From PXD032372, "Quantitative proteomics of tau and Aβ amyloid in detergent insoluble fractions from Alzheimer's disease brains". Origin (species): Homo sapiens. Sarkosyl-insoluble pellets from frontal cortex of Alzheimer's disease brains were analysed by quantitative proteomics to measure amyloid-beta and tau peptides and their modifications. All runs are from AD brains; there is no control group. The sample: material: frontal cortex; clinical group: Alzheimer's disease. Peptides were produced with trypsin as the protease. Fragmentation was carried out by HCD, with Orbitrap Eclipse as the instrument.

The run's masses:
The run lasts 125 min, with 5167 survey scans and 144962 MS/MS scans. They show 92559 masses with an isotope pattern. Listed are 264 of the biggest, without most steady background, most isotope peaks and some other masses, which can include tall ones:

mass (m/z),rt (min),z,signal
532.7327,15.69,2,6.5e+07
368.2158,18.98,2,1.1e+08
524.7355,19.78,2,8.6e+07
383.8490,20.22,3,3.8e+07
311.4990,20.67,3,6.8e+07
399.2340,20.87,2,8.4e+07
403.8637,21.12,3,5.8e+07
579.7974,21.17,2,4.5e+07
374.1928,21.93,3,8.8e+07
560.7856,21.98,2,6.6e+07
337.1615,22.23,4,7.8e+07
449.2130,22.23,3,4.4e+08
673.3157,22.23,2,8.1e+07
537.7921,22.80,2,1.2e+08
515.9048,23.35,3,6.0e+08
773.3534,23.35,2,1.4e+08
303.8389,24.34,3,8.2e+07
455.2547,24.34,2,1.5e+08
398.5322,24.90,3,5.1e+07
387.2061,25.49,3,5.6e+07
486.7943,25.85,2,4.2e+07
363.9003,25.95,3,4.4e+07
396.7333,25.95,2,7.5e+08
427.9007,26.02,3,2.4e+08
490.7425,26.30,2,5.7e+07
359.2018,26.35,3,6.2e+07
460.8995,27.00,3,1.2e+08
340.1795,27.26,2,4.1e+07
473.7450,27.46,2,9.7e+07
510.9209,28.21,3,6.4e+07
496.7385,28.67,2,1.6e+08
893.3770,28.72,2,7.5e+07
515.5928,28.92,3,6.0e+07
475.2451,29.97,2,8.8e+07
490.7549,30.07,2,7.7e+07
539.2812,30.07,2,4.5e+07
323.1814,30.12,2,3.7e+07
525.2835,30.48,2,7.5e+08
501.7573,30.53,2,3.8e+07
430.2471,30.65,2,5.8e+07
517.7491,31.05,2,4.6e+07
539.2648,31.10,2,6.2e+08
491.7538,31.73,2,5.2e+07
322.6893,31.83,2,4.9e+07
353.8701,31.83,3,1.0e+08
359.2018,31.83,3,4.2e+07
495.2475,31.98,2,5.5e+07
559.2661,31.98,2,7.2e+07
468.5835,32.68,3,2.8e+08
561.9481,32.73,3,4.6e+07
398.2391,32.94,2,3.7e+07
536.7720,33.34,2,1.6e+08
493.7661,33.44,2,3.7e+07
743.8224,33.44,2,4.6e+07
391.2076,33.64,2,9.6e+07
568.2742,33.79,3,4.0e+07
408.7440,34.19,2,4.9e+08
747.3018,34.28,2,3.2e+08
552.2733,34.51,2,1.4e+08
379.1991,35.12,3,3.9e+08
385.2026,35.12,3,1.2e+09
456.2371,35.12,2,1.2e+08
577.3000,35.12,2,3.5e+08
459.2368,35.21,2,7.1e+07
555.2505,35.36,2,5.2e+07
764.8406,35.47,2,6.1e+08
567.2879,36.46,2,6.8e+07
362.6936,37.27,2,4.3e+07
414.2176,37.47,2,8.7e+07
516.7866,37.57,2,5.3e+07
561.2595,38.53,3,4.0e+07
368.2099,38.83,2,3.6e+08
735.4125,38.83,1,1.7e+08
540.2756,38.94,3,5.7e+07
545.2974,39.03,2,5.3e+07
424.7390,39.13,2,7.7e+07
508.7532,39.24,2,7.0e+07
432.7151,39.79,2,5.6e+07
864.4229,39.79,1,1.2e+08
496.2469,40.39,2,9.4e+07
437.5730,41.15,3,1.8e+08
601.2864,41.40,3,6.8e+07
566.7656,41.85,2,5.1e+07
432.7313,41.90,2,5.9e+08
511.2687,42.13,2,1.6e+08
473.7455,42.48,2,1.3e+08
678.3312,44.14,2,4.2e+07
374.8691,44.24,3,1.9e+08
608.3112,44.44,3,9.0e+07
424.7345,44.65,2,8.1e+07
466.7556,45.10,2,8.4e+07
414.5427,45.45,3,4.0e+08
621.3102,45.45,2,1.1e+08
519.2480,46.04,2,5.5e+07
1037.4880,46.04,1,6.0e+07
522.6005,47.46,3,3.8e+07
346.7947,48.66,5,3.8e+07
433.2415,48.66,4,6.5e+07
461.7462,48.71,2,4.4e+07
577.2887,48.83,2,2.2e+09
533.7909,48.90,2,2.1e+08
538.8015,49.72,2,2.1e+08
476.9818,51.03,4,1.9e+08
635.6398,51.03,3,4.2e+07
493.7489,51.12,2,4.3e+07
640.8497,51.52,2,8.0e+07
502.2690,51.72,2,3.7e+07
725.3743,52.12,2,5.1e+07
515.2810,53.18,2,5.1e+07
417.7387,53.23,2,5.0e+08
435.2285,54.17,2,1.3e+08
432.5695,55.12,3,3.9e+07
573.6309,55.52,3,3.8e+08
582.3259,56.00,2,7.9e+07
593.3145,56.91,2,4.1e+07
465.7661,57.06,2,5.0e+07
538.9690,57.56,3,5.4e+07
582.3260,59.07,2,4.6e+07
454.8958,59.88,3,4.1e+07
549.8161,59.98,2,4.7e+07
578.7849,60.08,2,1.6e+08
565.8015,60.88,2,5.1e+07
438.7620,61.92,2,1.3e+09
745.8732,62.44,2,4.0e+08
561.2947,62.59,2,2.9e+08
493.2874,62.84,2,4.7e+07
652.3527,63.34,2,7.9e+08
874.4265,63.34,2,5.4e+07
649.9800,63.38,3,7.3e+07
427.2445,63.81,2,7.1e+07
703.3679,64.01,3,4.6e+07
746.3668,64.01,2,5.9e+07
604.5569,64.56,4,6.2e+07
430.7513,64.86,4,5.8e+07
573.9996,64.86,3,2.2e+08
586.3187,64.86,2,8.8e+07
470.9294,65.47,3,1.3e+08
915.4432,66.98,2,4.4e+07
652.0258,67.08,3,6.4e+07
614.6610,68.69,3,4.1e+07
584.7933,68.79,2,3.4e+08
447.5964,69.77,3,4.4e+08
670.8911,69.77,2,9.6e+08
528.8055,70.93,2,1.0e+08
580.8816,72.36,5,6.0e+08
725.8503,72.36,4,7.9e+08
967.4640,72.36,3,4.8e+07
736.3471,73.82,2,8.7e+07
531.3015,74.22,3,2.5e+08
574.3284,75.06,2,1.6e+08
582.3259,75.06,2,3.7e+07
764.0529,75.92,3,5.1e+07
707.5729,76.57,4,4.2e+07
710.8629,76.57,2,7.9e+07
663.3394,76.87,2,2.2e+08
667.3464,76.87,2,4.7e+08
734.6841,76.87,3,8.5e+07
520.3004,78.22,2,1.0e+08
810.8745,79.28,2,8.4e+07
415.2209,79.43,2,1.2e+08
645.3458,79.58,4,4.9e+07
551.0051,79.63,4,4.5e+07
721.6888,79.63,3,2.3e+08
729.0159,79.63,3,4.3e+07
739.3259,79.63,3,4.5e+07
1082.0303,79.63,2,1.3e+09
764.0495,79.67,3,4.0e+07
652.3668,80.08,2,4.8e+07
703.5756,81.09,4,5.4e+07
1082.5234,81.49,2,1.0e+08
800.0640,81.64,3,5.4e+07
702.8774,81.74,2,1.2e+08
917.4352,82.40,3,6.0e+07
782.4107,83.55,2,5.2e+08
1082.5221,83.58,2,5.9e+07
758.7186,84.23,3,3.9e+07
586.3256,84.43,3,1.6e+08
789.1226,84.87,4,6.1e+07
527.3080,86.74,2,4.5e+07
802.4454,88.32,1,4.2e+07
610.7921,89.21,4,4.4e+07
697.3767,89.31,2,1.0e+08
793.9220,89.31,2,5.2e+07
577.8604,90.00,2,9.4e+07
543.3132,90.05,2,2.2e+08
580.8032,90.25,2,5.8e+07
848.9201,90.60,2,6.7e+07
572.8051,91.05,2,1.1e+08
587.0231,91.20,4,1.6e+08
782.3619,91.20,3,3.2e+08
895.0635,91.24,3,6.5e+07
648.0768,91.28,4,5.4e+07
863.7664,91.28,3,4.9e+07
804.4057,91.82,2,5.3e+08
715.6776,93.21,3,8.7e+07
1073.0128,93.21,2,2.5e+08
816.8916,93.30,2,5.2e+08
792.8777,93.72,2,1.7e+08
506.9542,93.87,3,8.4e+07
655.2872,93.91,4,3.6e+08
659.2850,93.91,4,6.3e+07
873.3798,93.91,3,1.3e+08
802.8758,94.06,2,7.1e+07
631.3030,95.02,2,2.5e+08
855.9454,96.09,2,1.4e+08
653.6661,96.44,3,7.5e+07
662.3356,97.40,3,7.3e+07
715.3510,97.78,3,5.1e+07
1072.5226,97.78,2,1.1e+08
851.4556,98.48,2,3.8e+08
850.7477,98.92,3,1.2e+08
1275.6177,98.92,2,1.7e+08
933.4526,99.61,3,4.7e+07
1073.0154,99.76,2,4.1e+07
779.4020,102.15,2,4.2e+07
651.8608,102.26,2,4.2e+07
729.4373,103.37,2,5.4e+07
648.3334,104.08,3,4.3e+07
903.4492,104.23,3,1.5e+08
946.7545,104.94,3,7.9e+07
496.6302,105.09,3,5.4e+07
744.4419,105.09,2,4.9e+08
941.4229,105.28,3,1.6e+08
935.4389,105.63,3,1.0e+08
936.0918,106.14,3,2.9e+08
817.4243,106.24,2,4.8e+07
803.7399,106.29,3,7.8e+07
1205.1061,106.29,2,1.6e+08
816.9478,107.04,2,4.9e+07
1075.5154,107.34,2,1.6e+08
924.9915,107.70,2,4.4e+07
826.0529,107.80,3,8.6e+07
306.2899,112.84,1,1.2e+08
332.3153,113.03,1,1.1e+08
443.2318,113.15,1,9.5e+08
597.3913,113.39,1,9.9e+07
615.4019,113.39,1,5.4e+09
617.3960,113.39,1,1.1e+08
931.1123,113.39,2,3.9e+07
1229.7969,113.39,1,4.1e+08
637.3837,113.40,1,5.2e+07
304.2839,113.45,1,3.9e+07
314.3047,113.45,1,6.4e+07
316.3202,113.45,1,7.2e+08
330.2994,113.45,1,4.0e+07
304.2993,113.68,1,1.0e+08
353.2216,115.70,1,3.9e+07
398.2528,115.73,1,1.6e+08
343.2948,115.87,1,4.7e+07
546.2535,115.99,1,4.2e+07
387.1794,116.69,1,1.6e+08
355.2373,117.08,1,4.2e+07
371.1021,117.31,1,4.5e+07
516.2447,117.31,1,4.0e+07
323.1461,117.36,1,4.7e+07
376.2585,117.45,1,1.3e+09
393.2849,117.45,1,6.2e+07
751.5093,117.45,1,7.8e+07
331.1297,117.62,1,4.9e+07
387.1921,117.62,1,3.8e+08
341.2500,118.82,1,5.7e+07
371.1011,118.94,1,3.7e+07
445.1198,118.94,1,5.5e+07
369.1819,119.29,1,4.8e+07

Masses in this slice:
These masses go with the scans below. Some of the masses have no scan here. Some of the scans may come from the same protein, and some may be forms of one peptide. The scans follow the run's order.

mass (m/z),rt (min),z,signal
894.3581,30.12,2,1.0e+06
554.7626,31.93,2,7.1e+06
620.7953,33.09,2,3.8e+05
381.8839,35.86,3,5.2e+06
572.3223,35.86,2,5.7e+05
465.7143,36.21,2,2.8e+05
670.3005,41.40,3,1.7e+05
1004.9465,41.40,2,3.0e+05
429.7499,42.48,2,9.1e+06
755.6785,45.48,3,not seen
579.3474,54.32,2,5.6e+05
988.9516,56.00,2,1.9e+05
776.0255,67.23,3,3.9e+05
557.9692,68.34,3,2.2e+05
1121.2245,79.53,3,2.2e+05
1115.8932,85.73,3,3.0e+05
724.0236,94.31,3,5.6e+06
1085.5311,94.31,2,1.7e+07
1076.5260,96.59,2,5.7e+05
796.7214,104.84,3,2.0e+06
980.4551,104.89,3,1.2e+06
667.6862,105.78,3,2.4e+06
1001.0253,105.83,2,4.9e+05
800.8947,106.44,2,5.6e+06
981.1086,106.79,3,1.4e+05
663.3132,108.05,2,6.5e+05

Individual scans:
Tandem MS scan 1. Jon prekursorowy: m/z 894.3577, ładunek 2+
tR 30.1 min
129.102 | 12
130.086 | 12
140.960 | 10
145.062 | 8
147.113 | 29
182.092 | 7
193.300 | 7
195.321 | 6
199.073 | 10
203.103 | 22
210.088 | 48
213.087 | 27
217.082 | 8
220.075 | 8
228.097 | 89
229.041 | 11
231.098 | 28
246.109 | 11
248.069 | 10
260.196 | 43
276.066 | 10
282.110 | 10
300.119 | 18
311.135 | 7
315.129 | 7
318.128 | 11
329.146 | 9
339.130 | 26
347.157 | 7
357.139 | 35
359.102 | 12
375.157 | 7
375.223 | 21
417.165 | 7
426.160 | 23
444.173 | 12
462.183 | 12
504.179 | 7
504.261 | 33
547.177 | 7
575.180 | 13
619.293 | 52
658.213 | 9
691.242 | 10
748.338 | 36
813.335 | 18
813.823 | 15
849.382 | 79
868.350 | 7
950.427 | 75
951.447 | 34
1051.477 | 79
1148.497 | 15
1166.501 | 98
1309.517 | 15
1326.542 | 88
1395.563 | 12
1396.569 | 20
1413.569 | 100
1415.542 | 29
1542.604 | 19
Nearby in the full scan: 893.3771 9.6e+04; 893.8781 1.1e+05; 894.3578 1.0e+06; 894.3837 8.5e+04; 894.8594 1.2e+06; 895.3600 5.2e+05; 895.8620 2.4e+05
Peaks accounted for:
147.113,y1
260.196,y2
375.223,y3
504.261,y4
619.293,y5
748.338,y6
849.382,y7
950.427,y8
1051.477,y9
1166.501,y10
1326.542,y11
1413.569,y12
1542.604,y13
145.062,b2
246.109,b3
375.157,b4
462.183,b5
129.102,y1-18
130.086,y1-17
1148.497,y10-18
1309.517,y11-17
1395.563,y12-18
1396.569,y12-17
813.335,y14-18(2+)
813.823,y14-17(2+)
228.097,b3-18
357.139,b4-18
444.173,b5-18
347.157,a4
199.073,int ES-18
203.103,int TT
213.087,int TE-18
217.082,int ES
220.075,int SC(+57.02)-28
231.098,int TE
248.069,int SC(+57.02)
276.066,int C(+57.02)N(+0.98)
300.119,int STE-18
318.128,int STE
Proposed sequence: GSTESC(+57.02)N(+0.98)TTTEDEDLK
P(correct): 0.99

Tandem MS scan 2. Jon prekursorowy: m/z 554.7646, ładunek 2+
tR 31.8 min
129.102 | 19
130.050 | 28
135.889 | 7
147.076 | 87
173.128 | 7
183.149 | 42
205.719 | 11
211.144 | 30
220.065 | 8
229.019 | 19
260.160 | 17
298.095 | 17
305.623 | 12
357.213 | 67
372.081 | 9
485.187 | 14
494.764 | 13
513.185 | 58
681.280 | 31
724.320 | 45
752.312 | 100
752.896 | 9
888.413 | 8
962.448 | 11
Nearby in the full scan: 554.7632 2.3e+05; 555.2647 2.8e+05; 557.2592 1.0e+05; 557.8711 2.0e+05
Peaks accounted for:
147.076,y1
260.160,y2
357.213,y3
298.095,b2
513.185,b5
305.623,b6(2+)
681.280,b7
752.312,b8
962.448,b10
130.050,y1-17
724.320,a8
183.149,int PL-28
211.144,int PL
Proposed sequence: HC(+57.02)SGAPAAPLQ
P(correct): 0.99

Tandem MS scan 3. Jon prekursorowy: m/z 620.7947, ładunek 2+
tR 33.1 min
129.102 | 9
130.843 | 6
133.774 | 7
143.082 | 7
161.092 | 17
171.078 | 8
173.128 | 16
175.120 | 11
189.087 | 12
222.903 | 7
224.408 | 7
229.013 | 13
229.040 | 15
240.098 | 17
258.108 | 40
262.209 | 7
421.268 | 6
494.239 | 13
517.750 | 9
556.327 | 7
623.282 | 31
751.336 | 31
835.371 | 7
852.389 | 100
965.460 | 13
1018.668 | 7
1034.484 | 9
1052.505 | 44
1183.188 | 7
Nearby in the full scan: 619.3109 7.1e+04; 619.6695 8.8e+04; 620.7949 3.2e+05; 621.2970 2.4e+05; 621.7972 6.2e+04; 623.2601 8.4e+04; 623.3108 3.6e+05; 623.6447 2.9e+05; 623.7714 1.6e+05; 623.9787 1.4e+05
Peaks accounted for:
175.120,y1
494.239,y4
623.282,y5
751.336,y6
852.389,y7
1052.505,y9
189.087,b2
1034.484,y9-18
517.750,y9-18(2+)
171.078,b2-18
258.108,b3-18
161.092,a2
Proposed sequence: STSITQETMSR
P(correct): 0.99

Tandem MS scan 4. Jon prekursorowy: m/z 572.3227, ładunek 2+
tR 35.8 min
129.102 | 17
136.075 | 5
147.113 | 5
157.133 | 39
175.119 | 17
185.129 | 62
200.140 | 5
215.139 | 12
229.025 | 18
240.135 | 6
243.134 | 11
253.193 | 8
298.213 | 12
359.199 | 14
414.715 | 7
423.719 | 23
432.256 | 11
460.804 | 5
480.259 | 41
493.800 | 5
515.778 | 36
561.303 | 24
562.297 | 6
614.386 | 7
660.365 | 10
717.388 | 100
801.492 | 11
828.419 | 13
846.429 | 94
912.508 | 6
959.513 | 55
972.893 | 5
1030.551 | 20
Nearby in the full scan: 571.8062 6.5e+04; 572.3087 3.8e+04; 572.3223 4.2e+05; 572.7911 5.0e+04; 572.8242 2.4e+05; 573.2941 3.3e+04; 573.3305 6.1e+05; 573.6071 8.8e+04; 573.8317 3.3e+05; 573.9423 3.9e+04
Peaks accounted for:
175.119,y1
432.256,y3
561.303,y4
660.365,y5
717.388,y6
359.199,y6(2+)
846.429,y7
423.719,y7(2+)
959.513,y8
480.259,y8(2+)
1030.551,y9
515.778,y9(2+)
185.129,b2
298.213,b3
828.419,y7-18
414.715,y7-18(2+)
157.133,a2
215.139,int LE-28
243.134,int LE
Proposed sequence: LALEGVEKER
P(correct): 0.99

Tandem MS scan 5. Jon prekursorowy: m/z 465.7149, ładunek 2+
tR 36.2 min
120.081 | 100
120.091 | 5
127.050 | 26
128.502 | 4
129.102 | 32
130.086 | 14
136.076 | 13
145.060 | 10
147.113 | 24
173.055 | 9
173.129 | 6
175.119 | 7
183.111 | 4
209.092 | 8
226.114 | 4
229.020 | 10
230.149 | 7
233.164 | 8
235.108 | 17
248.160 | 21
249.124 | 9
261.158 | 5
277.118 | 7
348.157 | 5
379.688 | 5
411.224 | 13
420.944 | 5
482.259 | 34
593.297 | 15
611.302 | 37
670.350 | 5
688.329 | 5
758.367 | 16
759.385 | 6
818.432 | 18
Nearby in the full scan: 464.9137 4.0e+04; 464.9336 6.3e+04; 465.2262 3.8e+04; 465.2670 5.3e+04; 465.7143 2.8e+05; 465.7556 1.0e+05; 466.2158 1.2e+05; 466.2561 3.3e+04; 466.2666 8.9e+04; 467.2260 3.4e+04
Peaks accounted for:
147.113,y1
248.160,y2
411.224,y3
482.259,y4
611.302,y5
758.367,y6
379.688,y6(2+)
173.055,b2
129.102,y1-18
130.086,y1-17
230.149,y2-18
593.297,y5-18
145.060,a2
235.108,int AY
249.124,int FE-28
277.118,int FE
120.081,immonium F
136.076,immonium Y
Proposed sequence: GDFEAYTK
P(correct): 0.99

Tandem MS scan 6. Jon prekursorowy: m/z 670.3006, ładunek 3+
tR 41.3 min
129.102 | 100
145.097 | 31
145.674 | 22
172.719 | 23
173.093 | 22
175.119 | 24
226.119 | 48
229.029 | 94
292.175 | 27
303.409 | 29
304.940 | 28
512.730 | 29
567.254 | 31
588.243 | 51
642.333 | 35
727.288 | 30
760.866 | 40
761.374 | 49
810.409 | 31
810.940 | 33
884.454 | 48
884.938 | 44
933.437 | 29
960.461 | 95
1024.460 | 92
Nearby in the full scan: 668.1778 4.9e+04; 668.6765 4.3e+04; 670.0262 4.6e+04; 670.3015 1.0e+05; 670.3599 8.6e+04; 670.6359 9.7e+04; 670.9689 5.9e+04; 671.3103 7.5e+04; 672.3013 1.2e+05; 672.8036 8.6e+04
Peaks accounted for:
175.119,y1
567.254,y5
727.288,y6
1024.460,y9
512.730,y9(2+)
173.093,b2
960.461,y9-64
145.097,a2
588.243,int PSAGM(+15.99)Q
Proposed sequence: TAPSAGM(+15.99)QPQPSLC(+57.02)SSAM(+15.99)R
P(correct): 0.90

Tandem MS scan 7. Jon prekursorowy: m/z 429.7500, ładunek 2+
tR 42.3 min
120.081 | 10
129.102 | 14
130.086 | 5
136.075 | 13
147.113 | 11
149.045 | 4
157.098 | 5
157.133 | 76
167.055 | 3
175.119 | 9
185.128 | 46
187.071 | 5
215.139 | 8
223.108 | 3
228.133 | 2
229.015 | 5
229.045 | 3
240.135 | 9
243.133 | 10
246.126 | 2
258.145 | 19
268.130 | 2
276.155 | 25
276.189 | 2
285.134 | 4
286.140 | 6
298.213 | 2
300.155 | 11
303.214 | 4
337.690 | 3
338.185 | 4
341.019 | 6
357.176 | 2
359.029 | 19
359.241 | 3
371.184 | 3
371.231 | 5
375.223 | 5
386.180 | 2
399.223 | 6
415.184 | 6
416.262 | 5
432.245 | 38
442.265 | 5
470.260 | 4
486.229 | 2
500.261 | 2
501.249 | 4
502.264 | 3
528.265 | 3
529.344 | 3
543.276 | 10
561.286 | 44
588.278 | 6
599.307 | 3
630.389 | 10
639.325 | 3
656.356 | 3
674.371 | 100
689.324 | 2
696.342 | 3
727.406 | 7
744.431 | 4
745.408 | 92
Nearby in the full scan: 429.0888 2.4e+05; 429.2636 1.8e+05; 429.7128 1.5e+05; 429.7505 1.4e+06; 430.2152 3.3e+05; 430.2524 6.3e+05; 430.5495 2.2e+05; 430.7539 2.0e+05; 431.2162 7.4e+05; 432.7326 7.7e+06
Compared with scan 4, this peptide measures about 285.15 Da lighter. Recurring here: scan 4's b2 and b3. Shifted by that mass: scan 4's y3 to 147.113 (y1 here), y4 to 276.155 (y2 here), y5 to 375.223 (y3 here), y6 to 432.245 (y4 here), y7 to 561.286 (y5 here).
Peaks accounted for:
147.113,y1
276.155,y2
375.223,y3
432.245,y4
561.286,y5
674.371,y6
337.690,y6(2+)
745.408,y7
185.128,b2
298.213,b3
129.102,y1-18
130.086,y1-17
258.145,y2-18
543.276,y5-18
656.356,y6-18
157.133,a2
157.098,int GV
187.071,int EG
215.139,int LE-28
243.133,int LE
268.130,int EGV-18
286.140,int EGV
300.155,int LEG
399.223,int LEGV
415.184,int EGVE
Proposed sequence: LALEGVEK
P(correct): 0.99

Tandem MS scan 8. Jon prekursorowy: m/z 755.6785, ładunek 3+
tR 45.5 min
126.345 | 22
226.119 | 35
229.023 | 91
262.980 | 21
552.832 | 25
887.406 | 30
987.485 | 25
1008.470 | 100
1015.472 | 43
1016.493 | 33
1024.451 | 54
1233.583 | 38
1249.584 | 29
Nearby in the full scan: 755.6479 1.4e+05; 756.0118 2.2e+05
Peaks accounted for:
1024.451,y9
1249.584,y11
887.406,b9
1015.472,b10
Proposed sequence: DRTAPSAGMQPQPSLC(+57.02)SSAM(+15.99)R with an M+1 precursor
P(correct): 0.50
Other contenders: DRTAPSAGMQPQP(+15.99)SLC(+57.02)SSAMR with an M+1 precursor 0.05; another sequence or form 0.45
The peaks do not settle the modification site.

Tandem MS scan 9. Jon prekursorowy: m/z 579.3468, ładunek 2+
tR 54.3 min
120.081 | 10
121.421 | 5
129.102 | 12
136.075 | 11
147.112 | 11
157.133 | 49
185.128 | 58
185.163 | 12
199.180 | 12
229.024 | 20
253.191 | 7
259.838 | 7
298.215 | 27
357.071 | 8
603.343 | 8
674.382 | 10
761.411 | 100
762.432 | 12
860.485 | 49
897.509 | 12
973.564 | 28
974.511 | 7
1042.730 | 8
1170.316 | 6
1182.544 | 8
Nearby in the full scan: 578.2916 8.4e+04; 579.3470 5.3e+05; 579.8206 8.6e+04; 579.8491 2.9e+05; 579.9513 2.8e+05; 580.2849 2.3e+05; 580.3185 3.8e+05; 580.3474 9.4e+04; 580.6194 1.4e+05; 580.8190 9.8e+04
Peaks accounted for:
147.112,y1
603.343,y5
674.382,y6
761.411,y7
860.485,y8
973.564,y9
185.128,b2
298.215,b3
129.102,y1-18
157.133,a2
Proposed sequence: ALLVSANQTLK
P(correct): 0.99

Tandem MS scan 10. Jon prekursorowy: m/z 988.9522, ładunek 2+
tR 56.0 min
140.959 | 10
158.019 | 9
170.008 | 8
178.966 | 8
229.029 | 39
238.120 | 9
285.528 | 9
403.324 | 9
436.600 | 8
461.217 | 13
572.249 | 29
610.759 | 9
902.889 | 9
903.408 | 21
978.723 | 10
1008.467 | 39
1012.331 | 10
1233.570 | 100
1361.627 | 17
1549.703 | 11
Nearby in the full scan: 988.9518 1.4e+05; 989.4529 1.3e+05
Peaks accounted for:
1008.467,y9
1233.570,y11
1361.627,y12
1549.703,y14
572.249,int PSAGMQ
Proposed sequence: TAPSAGMQPQPSLC(+57.02)SSAMR
P(correct): 0.60
Other contenders: another sequence or form 0.40

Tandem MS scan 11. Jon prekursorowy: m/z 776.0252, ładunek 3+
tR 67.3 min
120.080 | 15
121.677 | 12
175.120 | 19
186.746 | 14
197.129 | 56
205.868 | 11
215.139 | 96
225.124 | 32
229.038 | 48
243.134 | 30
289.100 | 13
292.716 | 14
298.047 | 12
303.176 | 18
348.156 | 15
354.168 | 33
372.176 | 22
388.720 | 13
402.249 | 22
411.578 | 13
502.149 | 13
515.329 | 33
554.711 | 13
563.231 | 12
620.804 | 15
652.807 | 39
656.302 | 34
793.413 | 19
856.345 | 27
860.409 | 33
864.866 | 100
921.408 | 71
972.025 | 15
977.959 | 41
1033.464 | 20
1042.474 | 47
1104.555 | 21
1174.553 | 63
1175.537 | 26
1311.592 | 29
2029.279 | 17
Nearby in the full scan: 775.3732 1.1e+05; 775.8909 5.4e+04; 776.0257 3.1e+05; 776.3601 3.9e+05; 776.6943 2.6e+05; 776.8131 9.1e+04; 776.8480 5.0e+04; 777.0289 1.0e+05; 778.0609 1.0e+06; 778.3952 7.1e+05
Peaks accounted for:
175.120,y1
303.176,y2
402.249,y3
515.329,y4
860.409,y7
1174.553,y10
1311.592,y11
656.302,y11(2+)
864.866,y14(2+)
921.408,y15(2+)
977.959,y16(2+)
1042.474,y17(2+)
243.134,b2
372.176,b3
856.345,y14-17(2+)
1033.464,y17-18(2+)
225.124,b2-18
354.168,b3-18
215.139,a2
Proposed sequence: EIELLC(+57.02)QEHGQEN(+0.98)DDLVQR
P(correct): 0.90

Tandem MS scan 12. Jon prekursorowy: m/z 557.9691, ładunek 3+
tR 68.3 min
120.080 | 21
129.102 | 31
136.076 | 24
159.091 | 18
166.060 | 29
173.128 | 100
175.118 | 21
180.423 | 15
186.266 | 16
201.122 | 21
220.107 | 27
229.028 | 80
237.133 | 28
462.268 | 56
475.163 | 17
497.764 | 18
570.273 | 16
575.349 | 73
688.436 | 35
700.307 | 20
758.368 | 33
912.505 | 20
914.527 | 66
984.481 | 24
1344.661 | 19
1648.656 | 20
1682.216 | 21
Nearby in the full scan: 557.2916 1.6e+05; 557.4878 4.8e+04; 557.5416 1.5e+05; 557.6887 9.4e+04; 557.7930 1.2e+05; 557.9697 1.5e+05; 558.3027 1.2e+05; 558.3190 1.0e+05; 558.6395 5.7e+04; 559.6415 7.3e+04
Peaks accounted for:
175.118,y1
462.268,y4
575.349,y5
688.436,y6
914.527,y8
758.368,b7
984.481,b9
Proposed sequence: ADDQTKVPEIISSIR
P(correct): 0.90

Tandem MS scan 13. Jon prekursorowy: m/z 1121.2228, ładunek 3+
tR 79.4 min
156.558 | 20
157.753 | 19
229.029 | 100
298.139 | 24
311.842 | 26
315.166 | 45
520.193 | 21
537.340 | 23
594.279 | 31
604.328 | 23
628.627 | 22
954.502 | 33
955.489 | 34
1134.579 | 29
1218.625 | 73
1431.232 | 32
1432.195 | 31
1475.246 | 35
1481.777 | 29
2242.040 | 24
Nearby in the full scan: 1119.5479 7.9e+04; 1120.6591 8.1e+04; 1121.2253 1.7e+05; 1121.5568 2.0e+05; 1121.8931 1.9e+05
Peaks accounted for:
604.328,y6
955.489,y9
1481.777,y14
1134.579,y21(2+)
1218.625,y23(2+)
1431.232,y27(2+)
315.166,b3
298.139,b3-17
Proposed sequence: NSLVSPAQEPAPLQTAM(+15.99)EPQTTVVHN(+0.98)ATDGIK
P(correct): 0.45
Other contenders: NSLVSPAQEPAP(+15.99)LQTAMEPQTTVVHN(+0.98)ATDGIK 0.05; another sequence or form 0.50
The peaks do not settle the modification site.

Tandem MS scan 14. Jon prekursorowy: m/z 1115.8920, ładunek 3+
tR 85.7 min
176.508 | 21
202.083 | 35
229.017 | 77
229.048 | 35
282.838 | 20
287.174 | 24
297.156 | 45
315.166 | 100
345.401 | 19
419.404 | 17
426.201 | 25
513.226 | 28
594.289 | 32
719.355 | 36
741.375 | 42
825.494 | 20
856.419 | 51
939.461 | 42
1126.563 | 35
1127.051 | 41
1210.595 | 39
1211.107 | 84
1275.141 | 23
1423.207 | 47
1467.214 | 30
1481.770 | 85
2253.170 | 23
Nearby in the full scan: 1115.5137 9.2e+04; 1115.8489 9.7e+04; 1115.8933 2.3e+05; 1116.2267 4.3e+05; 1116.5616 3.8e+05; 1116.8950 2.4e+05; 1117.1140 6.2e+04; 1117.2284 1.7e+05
Peaks accounted for:
719.355,y7
856.419,y8
1481.770,y14
741.375,y14(2+)
1126.563,y21(2+)
1210.595,y23(2+)
1275.141,y24(2+)
1423.207,y27(2+)
202.083,b2
315.166,b3
297.156,b3-18
287.174,a3
426.201,int PAQE
594.289,int PAQEPA
1211.107,y23(2+)+i
Proposed sequence: NSLVSPAQEPAPLQTAMEPQTTVVHN(+0.98)ATDGIK
P(correct): 0.80
Other contenders: another sequence or form 0.20

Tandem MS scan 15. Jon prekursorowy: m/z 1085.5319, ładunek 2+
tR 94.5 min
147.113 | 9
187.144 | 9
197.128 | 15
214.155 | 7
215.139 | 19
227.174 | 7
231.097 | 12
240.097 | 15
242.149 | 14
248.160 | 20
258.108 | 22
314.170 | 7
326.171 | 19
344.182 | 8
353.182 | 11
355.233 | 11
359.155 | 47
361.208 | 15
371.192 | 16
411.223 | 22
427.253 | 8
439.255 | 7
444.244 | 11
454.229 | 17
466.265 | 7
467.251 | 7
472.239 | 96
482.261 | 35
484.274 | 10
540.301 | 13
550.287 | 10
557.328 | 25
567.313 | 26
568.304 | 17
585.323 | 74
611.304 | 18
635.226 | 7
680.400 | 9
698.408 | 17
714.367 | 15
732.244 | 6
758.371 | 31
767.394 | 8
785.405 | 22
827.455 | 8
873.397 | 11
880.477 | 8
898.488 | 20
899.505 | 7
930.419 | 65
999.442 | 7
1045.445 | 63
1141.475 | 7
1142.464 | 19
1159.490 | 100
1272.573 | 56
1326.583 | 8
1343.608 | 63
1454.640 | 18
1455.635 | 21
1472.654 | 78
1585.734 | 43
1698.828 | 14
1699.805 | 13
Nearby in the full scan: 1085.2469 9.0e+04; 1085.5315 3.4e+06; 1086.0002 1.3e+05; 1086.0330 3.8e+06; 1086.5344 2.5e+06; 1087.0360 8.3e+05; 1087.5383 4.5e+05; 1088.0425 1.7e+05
Compared with scan 5, the neutral mass is about 1239.63 Da heavier. Shared peaks include scan 5's y1, y2, y3, y4, y5 and y6.
Peaks accounted for:
147.113,y1
248.160,y2
411.223,y3
482.261,y4
611.304,y5
758.371,y6
873.397,y7
930.419,y8
1045.445,y9
1159.490,y10
1272.573,y11
1343.608,y12
1472.654,y13
1585.734,y14
1698.828,y15
215.139,b2
344.182,b3
472.239,b4
585.323,b5
698.408,b6
827.455,b7
898.488,b8
1141.475,y10-18
1142.464,y10-17
1326.583,y12-17
1454.640,y13-18
1455.635,y13-17
197.128,b2-18
326.171,b3-18
454.229,b4-18
567.313,b5-18
680.400,b6-18
880.477,b8-18
187.144,a2
444.244,a4
557.328,a5
214.155,int QL-28
227.174,int LI
231.097,int TE
240.097,int EQ-18
242.149,int QL
258.108,int EQ
314.170,int IEA
353.182,int EQL-18
355.233,int QLI
359.155,int TEQ
371.192,int EQL
427.253,int LIEA
484.274,int EQLI
Proposed sequence: ITEQLIEAINN(+0.98)GDFEAYTK
P(correct): 0.99

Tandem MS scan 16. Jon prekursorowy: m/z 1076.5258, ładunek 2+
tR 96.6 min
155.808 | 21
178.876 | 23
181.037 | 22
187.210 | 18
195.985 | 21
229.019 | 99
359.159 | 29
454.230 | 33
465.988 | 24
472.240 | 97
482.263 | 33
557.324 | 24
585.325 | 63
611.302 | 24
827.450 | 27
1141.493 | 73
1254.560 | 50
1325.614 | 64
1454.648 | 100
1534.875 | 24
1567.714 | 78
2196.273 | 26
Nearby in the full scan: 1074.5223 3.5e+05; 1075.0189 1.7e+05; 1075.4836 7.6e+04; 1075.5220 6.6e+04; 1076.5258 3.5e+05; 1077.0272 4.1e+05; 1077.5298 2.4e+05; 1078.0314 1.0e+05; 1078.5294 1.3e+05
Peaks accounted for:
482.263,y4
611.302,y5
1141.493,y10
1254.560,y11
1325.614,y12
1454.648,y13
1567.714,y14
472.240,b4
585.325,b5
827.450,b7
454.230,b4-18
359.159,int TEQ
Proposed sequence: ITEQLIEAIN(-17.03)NGDFEAYTK
P(correct): 0.20
Other contenders: ITEQLIEAINN(-17.03)GDFEAYTK 0.20; another sequence or form 0.60
The peaks do not settle the modification site.

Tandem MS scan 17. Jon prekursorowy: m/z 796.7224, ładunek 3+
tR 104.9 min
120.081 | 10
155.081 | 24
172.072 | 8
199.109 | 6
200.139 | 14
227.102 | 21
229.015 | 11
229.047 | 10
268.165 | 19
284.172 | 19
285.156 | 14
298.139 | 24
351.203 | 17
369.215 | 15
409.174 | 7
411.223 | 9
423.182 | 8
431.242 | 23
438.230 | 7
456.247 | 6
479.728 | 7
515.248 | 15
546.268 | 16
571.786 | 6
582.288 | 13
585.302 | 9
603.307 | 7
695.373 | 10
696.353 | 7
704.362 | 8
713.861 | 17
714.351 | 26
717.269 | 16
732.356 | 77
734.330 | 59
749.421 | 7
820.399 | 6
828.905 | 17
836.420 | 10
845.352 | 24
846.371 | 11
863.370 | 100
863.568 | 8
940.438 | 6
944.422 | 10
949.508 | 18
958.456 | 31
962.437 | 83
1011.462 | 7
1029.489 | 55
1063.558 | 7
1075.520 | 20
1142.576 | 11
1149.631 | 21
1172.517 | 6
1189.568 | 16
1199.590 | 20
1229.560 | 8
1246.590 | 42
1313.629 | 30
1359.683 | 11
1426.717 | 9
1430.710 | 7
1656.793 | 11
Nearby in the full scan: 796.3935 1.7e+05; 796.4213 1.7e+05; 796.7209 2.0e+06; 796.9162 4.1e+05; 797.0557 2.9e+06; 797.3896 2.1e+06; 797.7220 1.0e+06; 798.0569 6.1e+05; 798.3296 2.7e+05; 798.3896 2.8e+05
Peaks accounted for:
284.172,y2
431.242,y3
546.268,y4
734.330,y6
863.370,y7
962.437,y8
1075.520,y9
1189.568,y10
1246.590,y11
1359.683,y12
1430.710,y13
1656.793,y15
828.905,y15(2+)
155.081,b2
268.165,b3
369.215,b4
456.247,b5
603.307,b6
732.356,b7
958.456,b9
1029.489,b10
1142.576,b11
1199.590,b12
1313.629,b13
1426.717,b14
845.352,y7-18
423.182,y7-18(2+)
944.422,y8-18
1229.560,y11-17
820.399,y15-17(2+)
351.203,b4-18
438.230,b5-18
585.302,b6-18
714.351,b7-18
940.438,b9-18
1011.462,b10-18
704.362,a7
172.072,int GN
199.109,int EP-28
227.102,int EP
285.156,int LGN
298.139,int PEA
411.223,int PEAL
582.288,int PEALGN
120.081,immonium F
Proposed sequence: PGLTSFEPEALGNLVEGMDFHK
P(correct): 0.99

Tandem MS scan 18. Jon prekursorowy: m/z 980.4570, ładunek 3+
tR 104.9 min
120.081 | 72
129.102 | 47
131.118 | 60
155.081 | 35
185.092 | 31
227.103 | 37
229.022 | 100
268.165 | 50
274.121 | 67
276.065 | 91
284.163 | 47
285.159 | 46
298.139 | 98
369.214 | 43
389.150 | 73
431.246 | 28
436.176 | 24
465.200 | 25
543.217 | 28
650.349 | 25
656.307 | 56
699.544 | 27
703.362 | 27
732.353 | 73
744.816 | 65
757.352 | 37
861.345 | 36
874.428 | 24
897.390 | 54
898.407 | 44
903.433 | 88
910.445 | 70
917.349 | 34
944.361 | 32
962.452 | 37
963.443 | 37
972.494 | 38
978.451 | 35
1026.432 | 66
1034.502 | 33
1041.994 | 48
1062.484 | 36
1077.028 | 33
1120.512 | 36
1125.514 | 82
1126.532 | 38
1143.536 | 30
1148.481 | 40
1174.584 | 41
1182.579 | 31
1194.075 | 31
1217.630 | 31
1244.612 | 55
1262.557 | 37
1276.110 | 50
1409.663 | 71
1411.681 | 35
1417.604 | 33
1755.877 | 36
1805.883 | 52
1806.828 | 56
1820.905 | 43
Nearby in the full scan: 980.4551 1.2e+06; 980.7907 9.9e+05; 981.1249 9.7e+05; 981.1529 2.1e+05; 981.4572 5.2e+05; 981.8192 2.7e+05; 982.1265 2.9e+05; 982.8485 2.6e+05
Peaks accounted for:
431.246,y3
897.390,y7
1026.432,y8
1125.514,y9
1409.663,y12
910.445,y16(2+)
1276.110,y23(2+)
274.121,b2
389.150,b3
543.217,b5
656.307,b6
757.352,b7
1120.512,b10
1417.604,b13
1174.584,y10-64
1755.877,y16-64
268.165,int PGL
298.139,int PEA
369.214,int PGLT
465.200,int TSFE
120.081,immonium F
Proposed sequence: IC(+57.02)DPGLTSFEPEALGNLVEGM(+15.99)DFHKF
P(correct): 0.90

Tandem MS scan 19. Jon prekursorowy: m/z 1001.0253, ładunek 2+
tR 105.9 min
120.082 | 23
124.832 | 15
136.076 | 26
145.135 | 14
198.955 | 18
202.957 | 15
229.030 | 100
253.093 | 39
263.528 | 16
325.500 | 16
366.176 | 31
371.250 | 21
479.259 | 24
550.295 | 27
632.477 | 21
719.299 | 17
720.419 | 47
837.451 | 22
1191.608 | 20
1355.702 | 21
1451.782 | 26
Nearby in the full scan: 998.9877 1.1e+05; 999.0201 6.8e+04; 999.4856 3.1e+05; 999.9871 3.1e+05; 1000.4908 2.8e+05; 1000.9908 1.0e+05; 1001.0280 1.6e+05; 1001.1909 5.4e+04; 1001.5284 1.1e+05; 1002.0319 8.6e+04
Peaks accounted for:
253.093,b2
366.176,b3
479.259,b4
550.295,b5
136.076,immonium Y
Proposed sequence: HDIIAWVNDIVSLNYTK
P(correct): 0.90

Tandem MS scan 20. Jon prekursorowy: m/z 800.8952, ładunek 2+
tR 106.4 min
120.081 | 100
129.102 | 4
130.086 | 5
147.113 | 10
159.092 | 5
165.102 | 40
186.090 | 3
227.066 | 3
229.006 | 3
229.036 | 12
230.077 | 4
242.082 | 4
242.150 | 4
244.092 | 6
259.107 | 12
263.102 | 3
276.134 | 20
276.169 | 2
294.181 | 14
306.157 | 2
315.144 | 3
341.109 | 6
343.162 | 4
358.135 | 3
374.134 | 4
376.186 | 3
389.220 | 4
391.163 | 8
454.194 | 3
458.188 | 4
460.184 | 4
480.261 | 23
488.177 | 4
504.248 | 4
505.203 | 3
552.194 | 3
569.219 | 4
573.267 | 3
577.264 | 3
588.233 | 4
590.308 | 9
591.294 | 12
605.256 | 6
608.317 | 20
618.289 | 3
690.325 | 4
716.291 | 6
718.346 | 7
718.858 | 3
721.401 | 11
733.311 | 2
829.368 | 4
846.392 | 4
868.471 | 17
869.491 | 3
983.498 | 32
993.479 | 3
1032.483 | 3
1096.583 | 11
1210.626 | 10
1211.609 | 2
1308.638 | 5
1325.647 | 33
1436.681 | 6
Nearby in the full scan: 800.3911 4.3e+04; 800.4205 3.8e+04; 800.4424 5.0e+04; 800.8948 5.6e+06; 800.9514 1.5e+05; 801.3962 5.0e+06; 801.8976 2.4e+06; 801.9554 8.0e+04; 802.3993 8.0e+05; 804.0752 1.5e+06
Peaks accounted for:
147.113,y1
294.181,y2
480.261,y3
608.317,y4
721.401,y5
868.471,y6
983.498,y7
1096.583,y8
1210.626,y9
1325.647,y10
276.134,b2
391.163,b3
505.203,b4
618.289,b5
733.311,b6
129.102,y1-18
130.086,y1-17
276.169,y2-18
590.308,y4-18
591.294,y4-17
718.346,y11-18(2+)
259.107,b2-17
374.134,b3-17
488.177,b4-17
716.291,b6-17
230.077,int DN
242.150,int IQ
244.092,int QD
263.102,int DF
315.144,int QW
343.162,int DNL
358.135,int QDN
376.186,int LDF
389.220,int FIQ
458.188,int DNLD
504.248,int DFIQ
120.081,immonium F
159.092,immonium W
Proposed sequence: FQDNLDFIQWFK
P(correct): 0.99

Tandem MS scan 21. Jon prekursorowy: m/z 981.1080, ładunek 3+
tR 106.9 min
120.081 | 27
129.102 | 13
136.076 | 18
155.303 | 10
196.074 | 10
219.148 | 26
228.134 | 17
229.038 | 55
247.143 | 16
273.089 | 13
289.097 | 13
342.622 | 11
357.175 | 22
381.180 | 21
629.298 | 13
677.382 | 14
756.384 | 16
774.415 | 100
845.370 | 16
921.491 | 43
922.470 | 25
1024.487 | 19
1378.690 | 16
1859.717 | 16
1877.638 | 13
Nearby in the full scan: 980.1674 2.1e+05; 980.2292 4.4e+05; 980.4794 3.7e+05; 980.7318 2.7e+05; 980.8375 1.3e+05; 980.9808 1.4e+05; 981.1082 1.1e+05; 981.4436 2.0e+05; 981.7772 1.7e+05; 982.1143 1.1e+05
Peaks accounted for:
774.415,y7
921.491,y8
357.175,b3
845.370,b8
129.102,y1-18
120.081,immonium F
136.076,immonium Y
Proposed sequence: VEQLC(+57.02)SGAAYC(+57.02)QFM(+15.99)DMLFPGC(+57.02)ISLK
P(correct): 0.30
Other contenders: VEQLC(+57.02)SGAAYC(+57.02)QFMDM(+15.99)LFPGC(+57.02)ISLK 0.30; another sequence or form 0.40
The peaks do not settle the modification site.

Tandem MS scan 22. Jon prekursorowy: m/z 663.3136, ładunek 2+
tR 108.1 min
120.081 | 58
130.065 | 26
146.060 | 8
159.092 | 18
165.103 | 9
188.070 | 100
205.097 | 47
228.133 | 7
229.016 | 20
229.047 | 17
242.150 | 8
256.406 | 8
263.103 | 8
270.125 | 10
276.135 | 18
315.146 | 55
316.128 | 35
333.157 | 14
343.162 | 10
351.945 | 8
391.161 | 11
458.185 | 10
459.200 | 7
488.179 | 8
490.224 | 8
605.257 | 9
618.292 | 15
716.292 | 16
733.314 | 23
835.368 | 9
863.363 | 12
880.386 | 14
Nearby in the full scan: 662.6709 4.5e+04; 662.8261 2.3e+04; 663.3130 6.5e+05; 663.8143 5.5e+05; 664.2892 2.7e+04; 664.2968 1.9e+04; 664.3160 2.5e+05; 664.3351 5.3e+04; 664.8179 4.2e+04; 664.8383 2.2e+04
Compared with scan 20, the neutral mass is about 275.16 Da lighter. The peaks in common include scan 20's b2, b3, b5 and b6. Shifted by that mass: scan 20's y3 to 205.097 (y1 here), y4 to 333.157 (y2 here).
Peaks accounted for:
205.097,y1
333.157,y2
276.135,b2
391.161,b3
618.292,b5
733.314,b6
880.386,b7
315.146,y2-18
316.128,y2-17
488.179,b4-17
716.292,b6-17
863.363,b7-17
228.133,int NL
242.150,int IQ
263.103,int DF
343.162,int DNL
120.081,immonium F
159.092,immonium W
Proposed sequence: FQDNLDFIQW
P(correct): 0.99

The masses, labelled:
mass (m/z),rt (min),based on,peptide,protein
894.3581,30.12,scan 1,GSTESC(+57.02)N(+0.98)TTTEDEDLK,CAMK2G
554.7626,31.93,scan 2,HC(+57.02)SGAPAAPLQ,CAMK2G
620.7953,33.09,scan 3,STSITQETMSR,MAPRE2
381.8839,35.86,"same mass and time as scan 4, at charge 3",LALEGVEKER,MAPRE2
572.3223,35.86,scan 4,LALEGVEKER,MAPRE2
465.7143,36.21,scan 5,GDFEAYTK,CAMK2G (or a close relative)
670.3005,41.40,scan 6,TAPSAGM(+15.99)QPQPSLC(+57.02)SSAM(+15.99)R,CAMK2G
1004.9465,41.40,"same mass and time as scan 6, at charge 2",TAPSAGM(+15.99)QPQPSLC(+57.02)SSAM(+15.99)R,CAMK2G
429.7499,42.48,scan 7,LALEGVEK,MAPRE2
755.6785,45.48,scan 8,DRTAPSAGMQPQPSLC(+57.02)SSAM(+15.99)R with an M+1 precursor (only a guess),"CAMK2G, if the peptide is right"
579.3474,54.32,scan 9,ALLVSANQTLK,USP48
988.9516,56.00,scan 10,TAPSAGMQPQPSLC(+57.02)SSAMR (uncertain),"CAMK2G, if the peptide is right"
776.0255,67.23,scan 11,EIELLC(+57.02)QEHGQEN(+0.98)DDLVQR,MAPRE2
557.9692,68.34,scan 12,ADDQTKVPEIISSIR,TBC1D1
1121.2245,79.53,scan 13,NSLVSPAQEPAPLQTAM(+15.99)EPQTTVVHN(+0.98)ATDGIK (only a guess),"CAMK2G, if the peptide is right"
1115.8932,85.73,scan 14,NSLVSPAQEPAPLQTAMEPQTTVVHN(+0.98)ATDGIK (uncertain),"CAMK2G, if the peptide is right"
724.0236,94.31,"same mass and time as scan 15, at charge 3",ITEQLIEAINN(+0.98)GDFEAYTK,CAMK2G
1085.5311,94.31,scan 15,ITEQLIEAINN(+0.98)GDFEAYTK,CAMK2G
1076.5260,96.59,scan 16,ITEQLIEAIN(-17.03)NGDFEAYTK (only a guess),"CAMK2G, if the peptide is right"
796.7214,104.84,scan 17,PGLTSFEPEALGNLVEGMDFHK,CAMK2G
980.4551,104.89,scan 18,IC(+57.02)DPGLTSFEPEALGNLVEGM(+15.99)DFHKF,CAMK2G
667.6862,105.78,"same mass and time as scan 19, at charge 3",HDIIAWVNDIVSLNYTK,MAPRE2
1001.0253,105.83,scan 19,HDIIAWVNDIVSLNYTK,MAPRE2
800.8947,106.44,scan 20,FQDNLDFIQWFK,MAPRE2
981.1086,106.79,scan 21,VEQLC(+57.02)SGAAYC(+57.02)QFM(+15.99)DMLFPGC(+57.02)ISLK (only a guess),"MAPRE2, if the peptide is right"
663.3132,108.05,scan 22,FQDNLDFIQW,MAPRE2

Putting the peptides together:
- Scans 1, 2, 5, 6, 15, 17 and 18: 7 peptides of Calcium/calmodulin-dependent protein kinase type II subunit gamma (CAMK2G, Q13555). These scans cover residues 380-395, 408-426, 433-477 and 548-558 of its 558 residues. 1 of the peptides could also come from a close relative. Scans 8, 10, 13, 14 and 16 may belong here too.
- Scans 3, 4, 7, 11, 19, 20 and 22: 7 peptides of Microtubule-associated protein RP/EB family member 2 (MAPRE2, Q15555). These scans cover residues 50-77, 144-155, 256-265 and 274-292 of its 327 residues. Scan 21 may belong here too.